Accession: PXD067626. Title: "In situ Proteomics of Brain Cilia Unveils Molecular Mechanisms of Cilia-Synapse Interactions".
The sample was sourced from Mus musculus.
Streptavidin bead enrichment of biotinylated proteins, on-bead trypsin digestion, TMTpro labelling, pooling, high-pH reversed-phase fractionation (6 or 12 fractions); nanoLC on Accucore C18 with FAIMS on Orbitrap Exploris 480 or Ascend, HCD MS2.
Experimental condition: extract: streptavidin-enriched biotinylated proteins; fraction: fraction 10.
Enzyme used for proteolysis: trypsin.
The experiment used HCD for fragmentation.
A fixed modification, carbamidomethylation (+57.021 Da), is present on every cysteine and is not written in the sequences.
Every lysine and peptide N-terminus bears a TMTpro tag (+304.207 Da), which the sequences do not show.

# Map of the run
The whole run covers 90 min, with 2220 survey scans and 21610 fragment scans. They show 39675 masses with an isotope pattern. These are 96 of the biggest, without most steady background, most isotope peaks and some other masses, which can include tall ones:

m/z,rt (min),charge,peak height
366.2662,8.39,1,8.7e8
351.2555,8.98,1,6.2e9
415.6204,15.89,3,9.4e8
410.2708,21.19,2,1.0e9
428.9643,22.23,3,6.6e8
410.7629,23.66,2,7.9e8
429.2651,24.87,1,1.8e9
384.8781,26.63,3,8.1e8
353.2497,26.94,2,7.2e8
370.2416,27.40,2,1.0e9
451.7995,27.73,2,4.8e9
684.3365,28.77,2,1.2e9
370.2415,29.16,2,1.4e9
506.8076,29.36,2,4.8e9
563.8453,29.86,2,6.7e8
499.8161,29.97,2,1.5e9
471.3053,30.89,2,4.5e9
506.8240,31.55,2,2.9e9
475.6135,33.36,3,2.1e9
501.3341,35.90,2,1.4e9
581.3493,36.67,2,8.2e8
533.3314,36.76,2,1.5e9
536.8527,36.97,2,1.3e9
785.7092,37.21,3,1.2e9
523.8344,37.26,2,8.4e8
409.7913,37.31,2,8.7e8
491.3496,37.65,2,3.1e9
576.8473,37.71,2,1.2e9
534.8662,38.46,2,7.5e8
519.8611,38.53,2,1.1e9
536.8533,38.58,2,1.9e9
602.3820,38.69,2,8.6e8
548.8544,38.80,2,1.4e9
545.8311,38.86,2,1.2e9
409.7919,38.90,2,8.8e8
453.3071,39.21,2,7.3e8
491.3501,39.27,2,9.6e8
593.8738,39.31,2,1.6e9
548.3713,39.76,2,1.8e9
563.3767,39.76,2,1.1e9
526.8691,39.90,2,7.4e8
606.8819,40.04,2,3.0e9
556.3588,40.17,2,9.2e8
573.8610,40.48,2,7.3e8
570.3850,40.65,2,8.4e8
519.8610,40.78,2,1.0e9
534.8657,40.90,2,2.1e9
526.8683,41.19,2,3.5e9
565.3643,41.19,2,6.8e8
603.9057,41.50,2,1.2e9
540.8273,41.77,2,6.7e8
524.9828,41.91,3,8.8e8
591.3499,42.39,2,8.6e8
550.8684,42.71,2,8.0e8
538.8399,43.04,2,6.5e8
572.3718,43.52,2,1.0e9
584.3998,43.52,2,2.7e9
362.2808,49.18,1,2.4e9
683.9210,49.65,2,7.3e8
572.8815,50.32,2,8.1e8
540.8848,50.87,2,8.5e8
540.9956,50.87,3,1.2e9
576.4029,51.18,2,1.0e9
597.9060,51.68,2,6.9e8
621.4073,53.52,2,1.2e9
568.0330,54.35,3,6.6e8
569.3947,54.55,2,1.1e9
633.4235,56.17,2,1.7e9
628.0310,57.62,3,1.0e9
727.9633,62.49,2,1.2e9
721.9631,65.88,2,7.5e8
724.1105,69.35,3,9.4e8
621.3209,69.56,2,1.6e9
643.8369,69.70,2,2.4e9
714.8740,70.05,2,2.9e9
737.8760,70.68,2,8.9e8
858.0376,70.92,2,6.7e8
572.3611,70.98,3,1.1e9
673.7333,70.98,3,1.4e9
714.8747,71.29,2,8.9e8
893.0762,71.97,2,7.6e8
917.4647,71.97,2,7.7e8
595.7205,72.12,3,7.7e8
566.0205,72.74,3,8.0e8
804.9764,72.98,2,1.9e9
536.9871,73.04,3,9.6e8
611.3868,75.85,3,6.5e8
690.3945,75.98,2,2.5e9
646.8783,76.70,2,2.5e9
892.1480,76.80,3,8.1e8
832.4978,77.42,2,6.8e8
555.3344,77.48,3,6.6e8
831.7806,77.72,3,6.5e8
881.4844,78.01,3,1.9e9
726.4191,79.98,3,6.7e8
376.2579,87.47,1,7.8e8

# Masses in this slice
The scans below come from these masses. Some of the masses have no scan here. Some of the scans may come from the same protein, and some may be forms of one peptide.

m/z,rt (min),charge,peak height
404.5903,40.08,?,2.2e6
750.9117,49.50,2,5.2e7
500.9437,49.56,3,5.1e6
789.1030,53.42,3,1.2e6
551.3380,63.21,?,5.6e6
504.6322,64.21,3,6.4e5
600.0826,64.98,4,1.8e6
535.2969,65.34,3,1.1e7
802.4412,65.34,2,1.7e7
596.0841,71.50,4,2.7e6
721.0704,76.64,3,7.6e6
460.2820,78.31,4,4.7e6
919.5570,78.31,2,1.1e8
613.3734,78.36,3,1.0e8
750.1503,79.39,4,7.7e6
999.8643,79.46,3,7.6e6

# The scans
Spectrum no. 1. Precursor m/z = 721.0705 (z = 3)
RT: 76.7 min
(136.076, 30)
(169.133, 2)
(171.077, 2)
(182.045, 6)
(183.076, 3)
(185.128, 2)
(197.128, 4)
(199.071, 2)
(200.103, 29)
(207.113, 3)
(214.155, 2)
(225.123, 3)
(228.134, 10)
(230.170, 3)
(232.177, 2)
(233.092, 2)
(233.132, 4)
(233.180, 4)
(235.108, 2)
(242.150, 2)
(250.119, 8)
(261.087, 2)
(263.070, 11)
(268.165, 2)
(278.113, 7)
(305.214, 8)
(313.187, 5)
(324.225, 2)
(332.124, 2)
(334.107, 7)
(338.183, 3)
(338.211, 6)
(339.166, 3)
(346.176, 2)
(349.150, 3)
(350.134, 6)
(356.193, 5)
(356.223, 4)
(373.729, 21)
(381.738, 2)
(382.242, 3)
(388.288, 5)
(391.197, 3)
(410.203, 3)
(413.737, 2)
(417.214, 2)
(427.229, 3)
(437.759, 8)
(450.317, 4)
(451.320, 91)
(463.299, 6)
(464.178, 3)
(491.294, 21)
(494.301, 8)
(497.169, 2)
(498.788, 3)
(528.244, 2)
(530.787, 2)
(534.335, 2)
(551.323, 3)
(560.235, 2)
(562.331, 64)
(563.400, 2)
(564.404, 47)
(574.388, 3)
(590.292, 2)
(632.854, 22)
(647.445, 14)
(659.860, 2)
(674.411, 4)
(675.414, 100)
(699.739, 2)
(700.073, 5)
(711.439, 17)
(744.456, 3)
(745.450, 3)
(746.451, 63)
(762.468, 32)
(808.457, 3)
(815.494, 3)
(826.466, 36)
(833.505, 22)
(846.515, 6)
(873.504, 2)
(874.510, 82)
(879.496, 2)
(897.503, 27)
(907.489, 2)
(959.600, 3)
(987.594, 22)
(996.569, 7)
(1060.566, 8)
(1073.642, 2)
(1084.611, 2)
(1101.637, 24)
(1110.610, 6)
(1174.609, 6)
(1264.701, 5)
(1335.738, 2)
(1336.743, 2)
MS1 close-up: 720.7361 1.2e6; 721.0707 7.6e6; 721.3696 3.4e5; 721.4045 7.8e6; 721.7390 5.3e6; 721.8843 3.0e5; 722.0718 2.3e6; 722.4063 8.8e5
Top candidate: WAIAQLNYADM(ox)LK (high)
Peak identities:
mz,ion
451.32,y1 +K
564.40,y2 +L
711.44,y3 +M(ox)
356.22,y3^2+
826.47,y4 +D
413.74,y4^2+
897.50,y5 +A
1060.57,y6 +Y
530.79,y6^2+
1174.61,y7 +N
491.29,b1 +W
562.33,b2 +A
675.41,b3 +I
746.45,b4 +A
874.51,b5 +Q
987.59,b6 +L
1101.64,b7 +N
1264.70,b8 +Y
1335.74,b9 +A
647.45,y3-64
324.23,y3-64^2+
762.47,y4-64
808.46,y4-18
381.74,y4-64^2+
833.51,y5-64
879.50,y5-18
996.57,y6-64
498.79,y6-64^2+
1110.61,y7-64
1084.61,b7-17
463.30,a1
534.34,a2
846.52,a5
959.60,a6
1073.64,a7
699.74,precursor-64^3+
185.13,internal AI
200.10,internal AQ
207.11,internal YA-28
214.16,internal QL-28
228.13,internal LN
235.11,internal YA
242.15,internal QL
250.12,internal NY-28
263.07,internal DM(ox)
278.11,internal NY
313.19,internal IAQ
334.11,internal ADM(ox)
349.15,internal NYA
350.13,internal YAD
356.19,internal QLN
391.20,internal LNY
427.23,internal AQLN
464.18,internal NYAD
497.17,internal YADM(ox)
136.08,immonium Y
305.21,cleaved tag
700.07,precursor-64^3+ M+1
1336.74,b9 M+1

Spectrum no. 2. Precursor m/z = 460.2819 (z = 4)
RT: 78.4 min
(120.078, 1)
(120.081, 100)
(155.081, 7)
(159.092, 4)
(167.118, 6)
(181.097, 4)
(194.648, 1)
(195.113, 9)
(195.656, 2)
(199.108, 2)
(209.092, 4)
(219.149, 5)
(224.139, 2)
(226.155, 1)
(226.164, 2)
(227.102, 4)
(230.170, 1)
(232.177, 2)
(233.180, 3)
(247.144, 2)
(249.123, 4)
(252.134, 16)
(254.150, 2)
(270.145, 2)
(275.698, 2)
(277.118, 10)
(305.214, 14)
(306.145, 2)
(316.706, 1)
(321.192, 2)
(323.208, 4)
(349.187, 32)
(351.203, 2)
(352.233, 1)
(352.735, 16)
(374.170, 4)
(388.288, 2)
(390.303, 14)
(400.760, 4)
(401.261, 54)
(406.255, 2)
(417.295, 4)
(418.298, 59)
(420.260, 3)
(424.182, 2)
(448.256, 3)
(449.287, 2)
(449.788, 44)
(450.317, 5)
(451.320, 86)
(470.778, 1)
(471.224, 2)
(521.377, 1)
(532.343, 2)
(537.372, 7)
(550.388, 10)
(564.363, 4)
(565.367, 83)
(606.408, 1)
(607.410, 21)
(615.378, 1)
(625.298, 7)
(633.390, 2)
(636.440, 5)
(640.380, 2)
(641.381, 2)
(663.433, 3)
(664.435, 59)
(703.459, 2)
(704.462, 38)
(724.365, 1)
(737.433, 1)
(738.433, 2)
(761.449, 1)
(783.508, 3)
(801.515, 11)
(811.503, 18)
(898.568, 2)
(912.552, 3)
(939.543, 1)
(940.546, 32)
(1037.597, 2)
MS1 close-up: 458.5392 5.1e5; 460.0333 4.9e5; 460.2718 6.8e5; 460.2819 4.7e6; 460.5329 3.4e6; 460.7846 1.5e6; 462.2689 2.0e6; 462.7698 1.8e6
Top candidate: IFVFEPPPGVK (high)
Peak identities:
mz,ion
451.32,y1 +K
226.16,y1^2+
550.39,y2 +V
275.70,y2^2+
607.41,y3 +G
704.46,y4 +P
352.74,y4^2+
801.52,y5 +P
401.26,y5^2+
898.57,y6 +P
449.79,y6^2+
418.30,b1 +I
565.37,b2 +F
664.44,b3 +V
811.50,b4 +F
940.55,b5 +E
1037.60,b6 +P
390.30,a1
537.37,a2
636.44,a3
783.51,a4
912.55,a5
155.08,internal PG
167.12,internal PP-28
195.11,internal PP
199.11,internal EP-28
209.09,internal EP-18
219.15,internal FV-28
227.10,internal EP
247.14,internal FV
249.12,internal FE-28
252.13,internal PPG
254.15,internal PGV
277.12,internal FE
349.19,internal PPPG
351.20,internal PPGV
374.17,internal FEP
448.26,internal PPPGV
471.22,internal FEPP
120.08,immonium F
305.21,cleaved tag

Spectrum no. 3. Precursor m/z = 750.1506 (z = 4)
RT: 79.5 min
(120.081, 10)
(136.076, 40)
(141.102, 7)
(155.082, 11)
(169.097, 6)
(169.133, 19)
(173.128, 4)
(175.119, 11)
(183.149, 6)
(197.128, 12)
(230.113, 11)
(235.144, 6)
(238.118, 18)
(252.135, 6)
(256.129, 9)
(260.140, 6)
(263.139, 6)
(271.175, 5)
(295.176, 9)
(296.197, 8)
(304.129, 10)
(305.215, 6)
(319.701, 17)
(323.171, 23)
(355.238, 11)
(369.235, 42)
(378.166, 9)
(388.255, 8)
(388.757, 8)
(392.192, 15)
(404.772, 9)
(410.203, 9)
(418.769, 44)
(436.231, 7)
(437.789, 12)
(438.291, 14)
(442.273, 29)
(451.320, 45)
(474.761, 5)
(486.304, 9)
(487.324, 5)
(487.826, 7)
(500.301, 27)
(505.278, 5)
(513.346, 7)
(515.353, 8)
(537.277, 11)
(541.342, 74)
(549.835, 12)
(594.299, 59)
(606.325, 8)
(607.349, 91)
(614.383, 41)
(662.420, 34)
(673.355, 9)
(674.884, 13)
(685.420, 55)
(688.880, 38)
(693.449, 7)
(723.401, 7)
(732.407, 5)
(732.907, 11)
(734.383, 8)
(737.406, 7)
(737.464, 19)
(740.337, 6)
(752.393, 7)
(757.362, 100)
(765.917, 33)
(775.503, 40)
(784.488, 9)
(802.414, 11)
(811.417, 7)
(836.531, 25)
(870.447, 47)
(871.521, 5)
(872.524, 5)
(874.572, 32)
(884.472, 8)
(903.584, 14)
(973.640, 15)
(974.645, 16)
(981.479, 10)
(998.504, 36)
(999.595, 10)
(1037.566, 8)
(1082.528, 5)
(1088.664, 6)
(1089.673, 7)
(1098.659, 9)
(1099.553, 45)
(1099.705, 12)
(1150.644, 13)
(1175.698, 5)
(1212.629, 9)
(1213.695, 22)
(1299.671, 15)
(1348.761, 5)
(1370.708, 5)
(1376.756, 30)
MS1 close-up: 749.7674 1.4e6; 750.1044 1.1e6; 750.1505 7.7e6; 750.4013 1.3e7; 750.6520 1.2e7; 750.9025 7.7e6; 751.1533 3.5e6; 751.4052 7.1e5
Top candidate: HVPVVYVDYPGPASLTQIYGTFNR (high)
Peak identities:
mz,ion
175.12,y1 +R
436.23,y3 +FN
537.28,y4 +T
594.30,y5 +G
757.36,y6 +Y
870.45,y7 +I
998.50,y8 +Q
1099.55,y9 +T
1212.63,y10 +L
1299.67,y11 +S
1370.71,y12 +A
734.38,y13^2+ +P
811.42,y15^2+ +PG
442.27,b1 +H
541.34,b2 +V
271.18,b2^2+
319.70,b3^2+ +P
737.46,b4 +V
369.24,b4^2+
836.53,b5 +V
418.77,b5^2+
999.60,b6 +Y
500.30,b6^2+
1098.66,b7 +V
549.84,b7^2+
1213.70,b8 +D
607.35,b8^2+
1376.76,b9 +Y
688.88,b9^2+
737.41,b10^2+ +P
765.92,b11^2+ +G
260.14,y4-18^2+
740.34,y6-17
981.48,y8-17
1082.53,y9-17
802.41,y15-18^2+
884.47,b14-18^2+
513.35,a2
1348.76,a9
141.10,internal PA-28
155.08,internal PG
169.10,internal PA
169.13,internal VP-28
197.13,internal VP
230.11,internal TQ
235.14,internal VY-28
238.12,internal PAS-18
252.14,internal PGP
256.13,internal PAS
263.14,internal VY
296.20,internal VPV
323.17,internal PGPA
378.17,internal YVD
410.20,internal PGPAS
673.36,internal PVVYVD
120.08,immonium F
136.08,immonium Y
305.22,cleaved tag

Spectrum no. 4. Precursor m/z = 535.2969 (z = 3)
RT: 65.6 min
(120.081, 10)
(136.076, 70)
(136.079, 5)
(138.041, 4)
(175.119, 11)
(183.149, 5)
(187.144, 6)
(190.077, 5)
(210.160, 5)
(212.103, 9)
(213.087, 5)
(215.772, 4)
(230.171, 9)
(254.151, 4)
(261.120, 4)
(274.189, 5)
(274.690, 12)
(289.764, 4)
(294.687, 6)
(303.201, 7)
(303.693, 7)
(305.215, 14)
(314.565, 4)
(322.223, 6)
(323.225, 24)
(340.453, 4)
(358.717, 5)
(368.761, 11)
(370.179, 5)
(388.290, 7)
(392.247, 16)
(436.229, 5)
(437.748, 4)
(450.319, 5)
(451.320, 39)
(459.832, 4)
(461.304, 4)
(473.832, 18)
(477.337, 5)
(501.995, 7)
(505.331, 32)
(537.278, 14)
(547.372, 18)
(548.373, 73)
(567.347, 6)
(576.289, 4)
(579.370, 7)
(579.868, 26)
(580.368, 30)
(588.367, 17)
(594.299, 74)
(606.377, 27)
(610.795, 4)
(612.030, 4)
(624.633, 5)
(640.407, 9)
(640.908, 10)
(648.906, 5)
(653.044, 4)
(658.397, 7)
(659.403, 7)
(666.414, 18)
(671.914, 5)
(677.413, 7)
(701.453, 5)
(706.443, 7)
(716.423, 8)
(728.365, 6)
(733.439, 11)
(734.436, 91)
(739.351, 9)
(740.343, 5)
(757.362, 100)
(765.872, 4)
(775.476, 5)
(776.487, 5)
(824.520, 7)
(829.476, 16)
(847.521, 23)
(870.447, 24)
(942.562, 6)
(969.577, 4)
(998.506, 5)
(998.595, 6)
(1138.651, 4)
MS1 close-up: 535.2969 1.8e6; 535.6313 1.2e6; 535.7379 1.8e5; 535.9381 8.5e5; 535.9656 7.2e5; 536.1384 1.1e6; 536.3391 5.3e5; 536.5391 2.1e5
Relative to scan 3, this peptide measures about 1393.70 Da lighter. The peaks in common include scan 3's y1, y3, y4, y5, y6, y7 and y8.
Top candidate: SLTQIYGTFNR (high)
Peak identities:
mz,ion
175.12,y1 +R
436.23,y3 +FN
537.28,y4 +T
594.30,y5 +G
757.36,y6 +Y
870.45,y7 +I
998.51,y8 +Q
392.25,b1 +S
505.33,b2 +L
606.38,b3 +T
734.44,b4 +Q
847.52,b5 +I
576.29,y5-18
739.35,y6-18
740.34,y6-17
370.18,y6-18^2+
588.37,b3-18
716.42,b4-18
477.34,a2
706.44,a4
120.08,immonium F
136.08,immonium Y
305.22,cleaved tag

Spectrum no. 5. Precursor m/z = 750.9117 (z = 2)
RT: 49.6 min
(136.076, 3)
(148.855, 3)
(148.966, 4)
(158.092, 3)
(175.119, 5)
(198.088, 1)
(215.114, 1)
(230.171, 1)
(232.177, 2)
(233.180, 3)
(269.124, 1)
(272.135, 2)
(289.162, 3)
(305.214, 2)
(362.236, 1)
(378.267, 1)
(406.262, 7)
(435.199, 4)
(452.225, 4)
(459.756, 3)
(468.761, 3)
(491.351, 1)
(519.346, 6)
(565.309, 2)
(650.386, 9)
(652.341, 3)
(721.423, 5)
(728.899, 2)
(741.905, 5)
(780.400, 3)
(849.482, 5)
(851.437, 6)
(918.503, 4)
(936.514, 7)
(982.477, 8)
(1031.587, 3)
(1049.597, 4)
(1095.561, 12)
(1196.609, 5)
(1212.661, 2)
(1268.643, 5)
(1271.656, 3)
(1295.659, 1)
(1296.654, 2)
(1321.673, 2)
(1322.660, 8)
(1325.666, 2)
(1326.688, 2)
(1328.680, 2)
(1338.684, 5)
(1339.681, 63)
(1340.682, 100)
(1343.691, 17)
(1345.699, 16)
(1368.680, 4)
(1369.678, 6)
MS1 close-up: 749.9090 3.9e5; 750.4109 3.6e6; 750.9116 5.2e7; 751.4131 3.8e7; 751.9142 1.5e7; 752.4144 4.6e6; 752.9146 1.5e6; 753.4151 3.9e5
Top candidate: TLMAQSIYGGR (high)
Peak identities:
mz,ion
175.12,y1 +R
289.16,y3 +GG
452.23,y4 +Y
565.31,y5 +I
652.34,y6 +S
780.40,y7 +Q
851.44,y8 +A
982.48,y9 +M
1095.56,y10 +L
406.26,b1 +T
519.35,b2 +L
650.39,b3 +M
721.42,b4 +A
849.48,b5 +Q
936.51,b6 +S
1049.60,b7 +I
1212.66,b8 +Y
158.09,y1-17
215.11,y2-17
272.14,y3-17
435.20,y4-17
918.50,b6-18
1031.59,b7-18
378.27,a1
491.35,a2
741.91,precursor-18^2+
136.08,immonium Y
305.21,cleaved tag

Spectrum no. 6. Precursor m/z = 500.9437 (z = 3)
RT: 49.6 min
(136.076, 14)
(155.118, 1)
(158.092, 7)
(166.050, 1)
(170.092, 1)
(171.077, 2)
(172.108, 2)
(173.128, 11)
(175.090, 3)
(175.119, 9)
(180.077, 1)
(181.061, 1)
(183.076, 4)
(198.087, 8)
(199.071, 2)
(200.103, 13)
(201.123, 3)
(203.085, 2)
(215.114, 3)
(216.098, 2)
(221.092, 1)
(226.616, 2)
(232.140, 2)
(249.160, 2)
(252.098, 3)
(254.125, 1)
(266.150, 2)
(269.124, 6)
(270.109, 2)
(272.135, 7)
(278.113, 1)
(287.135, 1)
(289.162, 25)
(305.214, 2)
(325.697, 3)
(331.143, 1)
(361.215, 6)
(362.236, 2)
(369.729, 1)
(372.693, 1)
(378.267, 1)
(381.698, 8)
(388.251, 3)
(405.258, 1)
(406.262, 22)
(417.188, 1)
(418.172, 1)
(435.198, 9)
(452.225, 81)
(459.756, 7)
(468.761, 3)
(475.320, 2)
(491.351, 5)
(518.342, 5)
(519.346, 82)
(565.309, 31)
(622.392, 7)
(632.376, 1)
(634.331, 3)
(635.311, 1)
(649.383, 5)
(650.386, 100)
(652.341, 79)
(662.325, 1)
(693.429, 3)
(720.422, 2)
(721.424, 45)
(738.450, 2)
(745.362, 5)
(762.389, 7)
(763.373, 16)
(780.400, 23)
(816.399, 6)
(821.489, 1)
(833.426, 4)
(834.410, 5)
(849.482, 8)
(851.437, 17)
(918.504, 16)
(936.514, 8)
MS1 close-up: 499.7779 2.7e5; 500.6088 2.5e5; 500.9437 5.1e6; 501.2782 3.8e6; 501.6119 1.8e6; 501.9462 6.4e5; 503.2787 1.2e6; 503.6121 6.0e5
The same neutral mass as scan 5, at another charge and at about the same time. Recurring here: that scan's b6, y1, y3, y4, y5, y6, y7 and y8.
Top candidate: TLMAQSIYGGR (high)
Peak identities:
mz,ion
175.12,y1 +R
232.14,y2 +G
289.16,y3 +G
452.23,y4 +Y
226.62,y4^2+
565.31,y5 +I
652.34,y6 +S
780.40,y7 +Q
851.44,y8 +A
406.26,b1 +T
519.35,b2 +L
650.39,b3 +M
721.42,b4 +A
849.48,b5 +Q
936.51,b6 +S
158.09,y1-17
215.11,y2-17
272.14,y3-17
435.20,y4-17
634.33,y6-18
635.31,y6-17
762.39,y7-18
763.37,y7-17
381.70,y7-18^2+
833.43,y8-18
834.41,y8-17
632.38,b3-18
918.50,b6-18
378.27,a1
491.35,a2
622.39,a3
693.43,a4
821.49,a5
172.11,internal AQ-28
173.13,internal SI-28
175.09,internal MA-28
198.09,internal QS-18
200.10,internal AQ
201.12,internal SI
203.09,internal MA
216.10,internal QS
221.09,internal YG
269.12,internal AQS-18
278.11,internal YGG
287.14,internal AQS
331.14,internal MAQ
418.17,internal MAQS
136.08,immonium Y
305.21,cleaved tag

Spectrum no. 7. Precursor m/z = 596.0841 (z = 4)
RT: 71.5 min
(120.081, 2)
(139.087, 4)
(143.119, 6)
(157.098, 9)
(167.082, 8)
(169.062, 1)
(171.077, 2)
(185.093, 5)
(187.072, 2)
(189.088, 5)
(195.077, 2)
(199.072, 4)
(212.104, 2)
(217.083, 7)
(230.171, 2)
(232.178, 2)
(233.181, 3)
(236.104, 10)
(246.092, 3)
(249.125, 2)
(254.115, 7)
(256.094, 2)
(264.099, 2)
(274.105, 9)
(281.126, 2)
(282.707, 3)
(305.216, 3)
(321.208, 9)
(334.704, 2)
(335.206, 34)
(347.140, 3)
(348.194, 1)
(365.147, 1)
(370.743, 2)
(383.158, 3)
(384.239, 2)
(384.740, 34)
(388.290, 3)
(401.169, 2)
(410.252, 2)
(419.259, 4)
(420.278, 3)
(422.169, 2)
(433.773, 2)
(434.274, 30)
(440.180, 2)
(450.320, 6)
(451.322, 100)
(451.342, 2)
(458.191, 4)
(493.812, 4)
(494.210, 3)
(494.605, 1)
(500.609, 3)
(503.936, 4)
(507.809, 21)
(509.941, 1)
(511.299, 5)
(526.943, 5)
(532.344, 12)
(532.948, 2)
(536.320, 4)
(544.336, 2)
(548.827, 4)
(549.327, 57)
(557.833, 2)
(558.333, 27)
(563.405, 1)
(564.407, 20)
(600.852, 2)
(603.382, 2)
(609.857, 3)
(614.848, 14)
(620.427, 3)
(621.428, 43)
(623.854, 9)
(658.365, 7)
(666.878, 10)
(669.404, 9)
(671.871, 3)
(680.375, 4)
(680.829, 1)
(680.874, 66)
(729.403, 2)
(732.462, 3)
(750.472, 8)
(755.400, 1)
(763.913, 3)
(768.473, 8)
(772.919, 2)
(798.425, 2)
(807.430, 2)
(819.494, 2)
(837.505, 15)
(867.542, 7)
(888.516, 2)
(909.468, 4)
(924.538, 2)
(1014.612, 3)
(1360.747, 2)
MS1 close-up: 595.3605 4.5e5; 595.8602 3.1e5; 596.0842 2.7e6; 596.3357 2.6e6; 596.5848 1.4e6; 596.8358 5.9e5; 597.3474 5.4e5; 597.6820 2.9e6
Top candidate: NLHVVFTMNPSSEGLK (high)
Peak identities:
mz,ion
451.32,y1 +K
564.41,y2 +L
282.71,y2^2+
621.43,y3 +G
750.47,y4 +E
837.51,y5 +S
924.54,y6 +S
511.30,y7^2+ +P
807.43,y12^2+
419.26,b1 +N
532.34,b2 +L
669.40,b3 +H
335.21,b3^2+
768.47,b4 +V
384.74,b4^2+
867.54,b5 +V
434.27,b5^2+
1014.61,b6 +F
507.81,b6^2+
558.33,b7^2+ +T
623.85,b8^2+ +M
1360.75,b9 +N
680.87,b9^2+
729.40,b10^2+ +P
772.92,b11^2+ +S
909.47,b14^2+ +SEG
732.46,y4-18
819.49,y5-18
410.25,y5-18^2+
798.43,y12-18^2+
549.33,b7-18^2+
614.85,b8-18^2+
671.87,b9-18^2+
763.91,b11-18^2+
157.10,internal PS-28
167.08,internal PS-18
169.06,internal EG-18
185.09,internal PS
187.07,internal EG
189.09,internal SE-28
199.07,internal SE-18
212.10,internal NP
217.08,internal SE
246.09,internal MN
249.13,internal FT
256.09,internal SEG-18
274.11,internal SEG
347.14,internal TMN
348.19,internal VFT
401.17,internal PSSE
458.19,internal PSSEG
494.21,internal FTMN
120.08,immonium F
305.22,cleaved tag

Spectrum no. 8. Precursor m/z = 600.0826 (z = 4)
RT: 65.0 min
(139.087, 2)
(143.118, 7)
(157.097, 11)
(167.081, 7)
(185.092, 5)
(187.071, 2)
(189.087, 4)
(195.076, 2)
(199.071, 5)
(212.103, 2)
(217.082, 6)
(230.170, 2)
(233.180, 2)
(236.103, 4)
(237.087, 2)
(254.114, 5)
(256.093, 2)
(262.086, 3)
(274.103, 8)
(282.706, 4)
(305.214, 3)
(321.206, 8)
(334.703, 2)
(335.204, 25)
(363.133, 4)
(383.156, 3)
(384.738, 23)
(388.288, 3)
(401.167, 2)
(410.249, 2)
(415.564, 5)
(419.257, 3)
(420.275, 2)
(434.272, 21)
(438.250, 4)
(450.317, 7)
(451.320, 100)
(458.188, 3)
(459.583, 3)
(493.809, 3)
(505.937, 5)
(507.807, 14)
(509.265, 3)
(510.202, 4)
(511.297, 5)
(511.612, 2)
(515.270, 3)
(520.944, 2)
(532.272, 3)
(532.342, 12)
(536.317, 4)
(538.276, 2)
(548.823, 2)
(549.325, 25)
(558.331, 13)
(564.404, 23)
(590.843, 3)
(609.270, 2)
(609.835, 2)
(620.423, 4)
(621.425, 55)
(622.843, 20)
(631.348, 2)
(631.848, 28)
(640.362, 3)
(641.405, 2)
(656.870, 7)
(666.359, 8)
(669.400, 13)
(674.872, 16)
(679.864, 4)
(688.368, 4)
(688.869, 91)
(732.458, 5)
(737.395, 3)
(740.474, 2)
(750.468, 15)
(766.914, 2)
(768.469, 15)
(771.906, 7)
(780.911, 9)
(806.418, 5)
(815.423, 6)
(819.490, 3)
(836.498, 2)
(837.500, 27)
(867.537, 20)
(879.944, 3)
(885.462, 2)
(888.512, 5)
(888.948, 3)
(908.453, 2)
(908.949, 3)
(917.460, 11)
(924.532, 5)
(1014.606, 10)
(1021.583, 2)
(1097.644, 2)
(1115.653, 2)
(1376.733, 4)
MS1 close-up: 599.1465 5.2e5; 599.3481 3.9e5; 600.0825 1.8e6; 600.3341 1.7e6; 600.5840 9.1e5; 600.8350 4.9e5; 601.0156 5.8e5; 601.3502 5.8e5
Relative to scan 7, the neutral mass is about 15.99 Da heavier. The peaks in common include that scan's y1, y2, y2^2+, y3, y4, y5, y6 and y7^2+. Shifted by that mass, divided by the ion's charge: scan 7's b8^2+ to 631.85, b9 to 1376.73, b9^2+ to 688.87, b10^2+ to 737.40, b11^2+ to 780.91.
Top candidate: NLHVVFTM(ox)NPSSEGLK (high)
Peak identities:
mz,ion
451.32,y1 +K
564.40,y2 +L
282.71,y2^2+
621.43,y3 +G
750.47,y4 +E
837.50,y5 +S
924.53,y6 +S
1021.58,y7 +P
511.30,y7^2+
815.42,y12^2+
419.26,b1 +N
532.34,b2 +L
669.40,b3 +H
335.20,b3^2+
768.47,b4 +V
384.74,b4^2+
867.54,b5 +V
434.27,b5^2+
1014.61,b6 +F
507.81,b6^2+
1115.65,b7 +T
558.33,b7^2+
631.85,b8^2+ +M(ox)
1376.73,b9 +N
688.87,b9^2+
737.40,b10^2+ +P
780.91,b11^2+ +S
888.95,b13^2+ +SE
917.46,b14^2+ +G
732.46,y4-18
819.49,y5-18
410.25,y5-18^2+
806.42,y12-18^2+
1097.64,b7-18
549.33,b7-18^2+
622.84,b8-18^2+
679.86,b9-18^2+
771.91,b11-18^2+
879.94,b13-18^2+
908.45,b14-18^2+
908.95,b14-17^2+
641.41,a3
740.47,a4
157.10,internal PS-28
167.08,internal PS-18
185.09,internal PS
187.07,internal EG
189.09,internal SE-28
199.07,internal SE-18
212.10,internal NP
217.08,internal SE
256.09,internal SEG-18
262.09,internal M(ox)N
274.10,internal SEG
363.13,internal TM(ox)N
401.17,internal PSSE
458.19,internal PSSEG
510.20,internal FTM(ox)N
305.21,cleaved tag

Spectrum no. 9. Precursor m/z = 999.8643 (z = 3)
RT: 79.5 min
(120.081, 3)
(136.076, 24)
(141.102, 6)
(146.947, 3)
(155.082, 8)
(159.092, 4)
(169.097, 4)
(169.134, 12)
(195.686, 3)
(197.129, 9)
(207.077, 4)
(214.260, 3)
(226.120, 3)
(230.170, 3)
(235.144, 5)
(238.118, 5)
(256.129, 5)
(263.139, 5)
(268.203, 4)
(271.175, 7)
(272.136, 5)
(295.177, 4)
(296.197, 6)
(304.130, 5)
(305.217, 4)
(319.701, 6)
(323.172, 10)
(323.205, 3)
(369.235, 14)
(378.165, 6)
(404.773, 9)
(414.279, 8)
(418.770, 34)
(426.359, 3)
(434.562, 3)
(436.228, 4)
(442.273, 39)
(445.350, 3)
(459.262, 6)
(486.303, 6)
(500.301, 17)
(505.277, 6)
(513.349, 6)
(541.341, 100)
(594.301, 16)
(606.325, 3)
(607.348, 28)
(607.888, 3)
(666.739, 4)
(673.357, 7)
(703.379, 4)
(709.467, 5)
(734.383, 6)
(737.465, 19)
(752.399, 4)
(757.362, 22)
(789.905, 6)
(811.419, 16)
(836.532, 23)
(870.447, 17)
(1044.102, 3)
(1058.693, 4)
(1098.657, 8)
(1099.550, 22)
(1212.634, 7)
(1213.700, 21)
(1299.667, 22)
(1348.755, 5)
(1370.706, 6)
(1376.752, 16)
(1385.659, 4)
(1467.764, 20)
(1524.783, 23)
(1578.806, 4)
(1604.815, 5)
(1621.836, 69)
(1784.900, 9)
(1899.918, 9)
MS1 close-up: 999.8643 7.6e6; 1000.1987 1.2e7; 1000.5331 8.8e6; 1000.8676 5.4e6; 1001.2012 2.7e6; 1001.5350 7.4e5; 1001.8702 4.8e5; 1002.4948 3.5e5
Same neutral mass as scan 3, in a different charge state and at about the same time. The peaks in common include that scan's y6, y7, y9, y10, y11, y12, y13^2+ and y15^2+.
Top candidate: HVPVVYVDYPGPASLTQIYGTFNR (high)
Peak identities:
mz,ion
436.23,y3 +FNR
594.30,y5 +GT
757.36,y6 +Y
870.45,y7 +I
1099.55,y9 +TQ
1212.63,y10 +L
1299.67,y11 +S
1370.71,y12 +A
1467.76,y13 +P
734.38,y13^2+
1524.78,y14 +G
1621.84,y15 +P
811.42,y15^2+
1784.90,y16 +Y
1899.92,y17 +D
442.27,b1 +H
541.34,b2 +V
271.18,b2^2+
319.70,b3^2+ +P
737.47,b4 +V
369.24,b4^2+
836.53,b5 +V
418.77,b5^2+
500.30,b6^2+ +Y
1098.66,b7 +V
1213.70,b8 +D
607.35,b8^2+
1376.75,b9 +Y
272.14,y2-17
1604.82,y15-17
414.28,a1
513.35,a2
709.47,a4
1348.76,a9
141.10,internal PA-28
155.08,internal PG
169.10,internal PA
169.13,internal VP-28
197.13,internal VP
226.12,internal GPA
235.14,internal VY-28
238.12,internal PAS-18
256.13,internal PAS
263.14,internal VY
296.20,internal VPV
323.17,internal PGPA
378.17,internal YVD
459.26,internal PVVY
673.36,internal PVVYVD
120.08,immonium F
136.08,immonium Y
305.22,cleaved tag

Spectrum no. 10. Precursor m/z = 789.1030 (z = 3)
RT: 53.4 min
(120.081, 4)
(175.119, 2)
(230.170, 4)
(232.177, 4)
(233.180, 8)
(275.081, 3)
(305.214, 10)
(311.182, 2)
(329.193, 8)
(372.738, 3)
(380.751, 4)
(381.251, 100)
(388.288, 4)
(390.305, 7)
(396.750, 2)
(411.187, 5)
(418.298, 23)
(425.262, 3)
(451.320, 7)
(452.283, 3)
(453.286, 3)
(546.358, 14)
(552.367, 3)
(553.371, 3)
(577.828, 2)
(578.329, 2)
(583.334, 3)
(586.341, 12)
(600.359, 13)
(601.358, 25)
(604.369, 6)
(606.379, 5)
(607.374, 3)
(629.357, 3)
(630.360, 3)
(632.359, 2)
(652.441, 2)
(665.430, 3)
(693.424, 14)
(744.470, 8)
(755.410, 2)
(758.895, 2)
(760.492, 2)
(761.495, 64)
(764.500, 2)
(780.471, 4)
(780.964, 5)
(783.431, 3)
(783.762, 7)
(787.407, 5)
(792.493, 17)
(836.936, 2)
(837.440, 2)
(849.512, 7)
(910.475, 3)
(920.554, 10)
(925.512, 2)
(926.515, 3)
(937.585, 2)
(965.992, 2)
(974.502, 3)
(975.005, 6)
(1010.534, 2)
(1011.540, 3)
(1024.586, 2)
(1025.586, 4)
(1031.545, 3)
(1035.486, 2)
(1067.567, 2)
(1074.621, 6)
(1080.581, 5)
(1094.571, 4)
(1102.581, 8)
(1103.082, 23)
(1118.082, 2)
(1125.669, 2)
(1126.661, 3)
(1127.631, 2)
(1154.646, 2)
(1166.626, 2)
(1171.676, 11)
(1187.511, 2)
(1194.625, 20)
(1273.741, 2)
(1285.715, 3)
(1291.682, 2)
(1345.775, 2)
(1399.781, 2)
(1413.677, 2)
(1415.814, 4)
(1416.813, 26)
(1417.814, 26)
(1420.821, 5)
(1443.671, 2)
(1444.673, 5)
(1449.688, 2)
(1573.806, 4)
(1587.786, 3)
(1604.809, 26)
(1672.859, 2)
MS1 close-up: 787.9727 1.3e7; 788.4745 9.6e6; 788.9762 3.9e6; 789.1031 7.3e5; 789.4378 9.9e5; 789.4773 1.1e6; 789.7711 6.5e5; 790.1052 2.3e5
Top candidate: IQFVGACNPPTDPGRK (high)
Peak identities:
mz,ion
451.32,y1 +K
761.50,y4 +PGR
381.25,y4^2+
1074.62,y7 +PTD
1171.68,y8 +P
586.34,y8^2+
1285.72,y9 +N
758.90,y11^2+ +AC
1573.81,y12 +G
787.41,y12^2+
836.94,y13^2+ +V
910.48,y14^2+ +F
974.50,y15^2+ +Q
418.30,b1 +I
546.36,b2 +Q
693.42,b3 +F
792.49,b4 +V
849.51,b5 +G
920.55,b6 +A
1080.58,b7 +C
1194.63,b8 +N
1291.68,b9 +P
1604.81,b12 +PTD
744.47,y4-17
372.74,y4-17^2+
1154.65,y8-17
577.83,y8-17^2+
965.99,y15-17^2+
1587.79,b12-17
390.31,a1
665.43,a3
764.50,a4
1166.63,a8
783.43,precursor-17^3+
275.08,internal CN
311.18,internal PGR
411.19,internal PPTD
120.08,immonium F
305.21,cleaved tag
578.33,y8-17^2+ M+1
783.76,precursor-17^3+ M+1
837.44,y13^2+ M+1
975.01,y15^2+ M+1

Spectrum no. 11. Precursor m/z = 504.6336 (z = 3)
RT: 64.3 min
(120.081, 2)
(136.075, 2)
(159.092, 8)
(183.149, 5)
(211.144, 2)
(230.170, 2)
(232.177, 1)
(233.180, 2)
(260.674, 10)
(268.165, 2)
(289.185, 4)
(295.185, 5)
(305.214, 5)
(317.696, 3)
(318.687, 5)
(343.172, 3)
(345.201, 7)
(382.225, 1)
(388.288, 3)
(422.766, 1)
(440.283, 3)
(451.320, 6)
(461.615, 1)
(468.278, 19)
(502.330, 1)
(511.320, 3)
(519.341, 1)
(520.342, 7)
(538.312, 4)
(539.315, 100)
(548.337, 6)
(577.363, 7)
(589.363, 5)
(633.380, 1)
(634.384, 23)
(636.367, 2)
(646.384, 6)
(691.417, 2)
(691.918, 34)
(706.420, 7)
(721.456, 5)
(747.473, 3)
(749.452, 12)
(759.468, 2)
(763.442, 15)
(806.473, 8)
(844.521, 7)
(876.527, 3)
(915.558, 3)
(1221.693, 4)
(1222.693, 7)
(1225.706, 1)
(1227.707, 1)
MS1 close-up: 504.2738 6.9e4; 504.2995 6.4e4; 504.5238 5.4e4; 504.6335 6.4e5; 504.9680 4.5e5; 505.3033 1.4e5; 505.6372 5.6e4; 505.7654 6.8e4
Top candidate: YAPLGWS(-h2o)K (fairly high)
Peak identities:
mz,ion
451.32,y1 +K
520.34,y2 +S(-h2o)
260.67,y2^2+
706.42,y3 +W
763.44,y4 +G
382.23,y4^2+
876.53,y5 +L
468.28,b1 +Y
539.32,b2 +A
636.37,b3 +P
749.45,b4 +L
806.47,b5 +G
502.33,y2-18
345.20,y3-17^2+
440.28,a1
511.32,a2
721.46,a4
183.15,internal PL-28
211.14,internal PL
268.17,internal PLG
136.08,immonium Y
159.09,immonium W
305.21,cleaved tag

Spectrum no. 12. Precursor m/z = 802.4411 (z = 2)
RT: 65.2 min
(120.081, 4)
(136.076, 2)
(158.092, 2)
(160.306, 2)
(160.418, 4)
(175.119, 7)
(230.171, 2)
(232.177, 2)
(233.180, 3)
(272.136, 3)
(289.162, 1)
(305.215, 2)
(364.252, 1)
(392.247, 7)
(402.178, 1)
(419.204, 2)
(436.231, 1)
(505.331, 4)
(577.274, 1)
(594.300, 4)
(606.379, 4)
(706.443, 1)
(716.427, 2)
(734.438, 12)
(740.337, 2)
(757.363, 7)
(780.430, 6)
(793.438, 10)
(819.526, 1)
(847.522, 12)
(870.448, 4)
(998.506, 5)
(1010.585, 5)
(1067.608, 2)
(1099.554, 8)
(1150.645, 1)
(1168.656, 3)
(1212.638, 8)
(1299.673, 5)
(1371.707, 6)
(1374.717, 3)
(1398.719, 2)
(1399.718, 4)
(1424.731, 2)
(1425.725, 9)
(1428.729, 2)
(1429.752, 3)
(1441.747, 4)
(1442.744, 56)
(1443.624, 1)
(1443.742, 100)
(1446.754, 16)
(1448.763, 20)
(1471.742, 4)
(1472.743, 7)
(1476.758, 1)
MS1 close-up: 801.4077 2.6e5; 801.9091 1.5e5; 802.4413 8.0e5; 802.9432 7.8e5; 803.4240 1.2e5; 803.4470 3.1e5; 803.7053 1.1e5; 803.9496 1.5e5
Same neutral mass as scan 4, at another charge and at about the same time. The peaks in common include scan 4's b4, b5, y1, y3, y5, y6, y7 and y8.
Top candidate: SLTQIYGTFNR (high)
Peak identities:
mz,ion
175.12,y1 +R
289.16,y2 +N
436.23,y3 +F
594.30,y5 +GT
757.36,y6 +Y
870.45,y7 +I
998.51,y8 +Q
1099.55,y9 +T
1212.64,y10 +L
392.25,b1 +S
505.33,b2 +L
606.38,b3 +T
734.44,b4 +Q
847.52,b5 +I
1010.59,b6 +Y
1067.61,b7 +G
1168.66,b8 +T
158.09,y1-17
272.14,y2-17
419.20,y3-17
577.27,y5-17
740.34,y6-17
716.43,b4-18
1150.65,b8-18
364.25,a1
706.44,a4
819.53,a5
793.44,precursor-18^2+
120.08,immonium F
136.08,immonium Y
305.22,cleaved tag

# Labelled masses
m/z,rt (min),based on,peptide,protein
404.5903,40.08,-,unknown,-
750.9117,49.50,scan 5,TLMAQSIYGGR,Dync1h1
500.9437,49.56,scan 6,TLMAQSIYGGR,Dync1h1
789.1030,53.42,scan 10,IQFVGACNPPTDPGRK,Dync1h1
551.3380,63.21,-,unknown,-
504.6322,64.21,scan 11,YAPLGWS(-h2o)K,Dync1h1
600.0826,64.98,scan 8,NLHVVFTM(ox)NPSSEGLK,Dync1h1
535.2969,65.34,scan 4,SLTQIYGTFNR,Dync1h1
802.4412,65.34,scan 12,SLTQIYGTFNR,Dync1h1
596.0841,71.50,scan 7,NLHVVFTMNPSSEGLK,Dync1h1
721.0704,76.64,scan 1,WAIAQLNYADM(ox)LK,Dync1h1
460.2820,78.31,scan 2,IFVFEPPPGVK,Dync1h1
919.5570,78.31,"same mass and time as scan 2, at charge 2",IFVFEPPPGVK,Dync1h1
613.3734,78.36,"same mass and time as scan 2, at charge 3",IFVFEPPPGVK,Dync1h1
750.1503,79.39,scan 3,HVPVVYVDYPGPASLTQIYGTFNR,Dync1h1
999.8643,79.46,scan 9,HVPVVYVDYPGPASLTQIYGTFNR,Dync1h1

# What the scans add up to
- Scans 1, 2, 3, 4, 5, 6, 7, 8, 9, 10, 11 and 12: 8 peptides of Cytoplasmic dynein 1 heavy chain 1 (Dync1h1, Q9JHU4). These scans cover residues 2704-2719, 2728-2751, 3059-3074, 3393-3405, 4142-4152, 4194-4201 and 4243-4253 of its 4644 residues.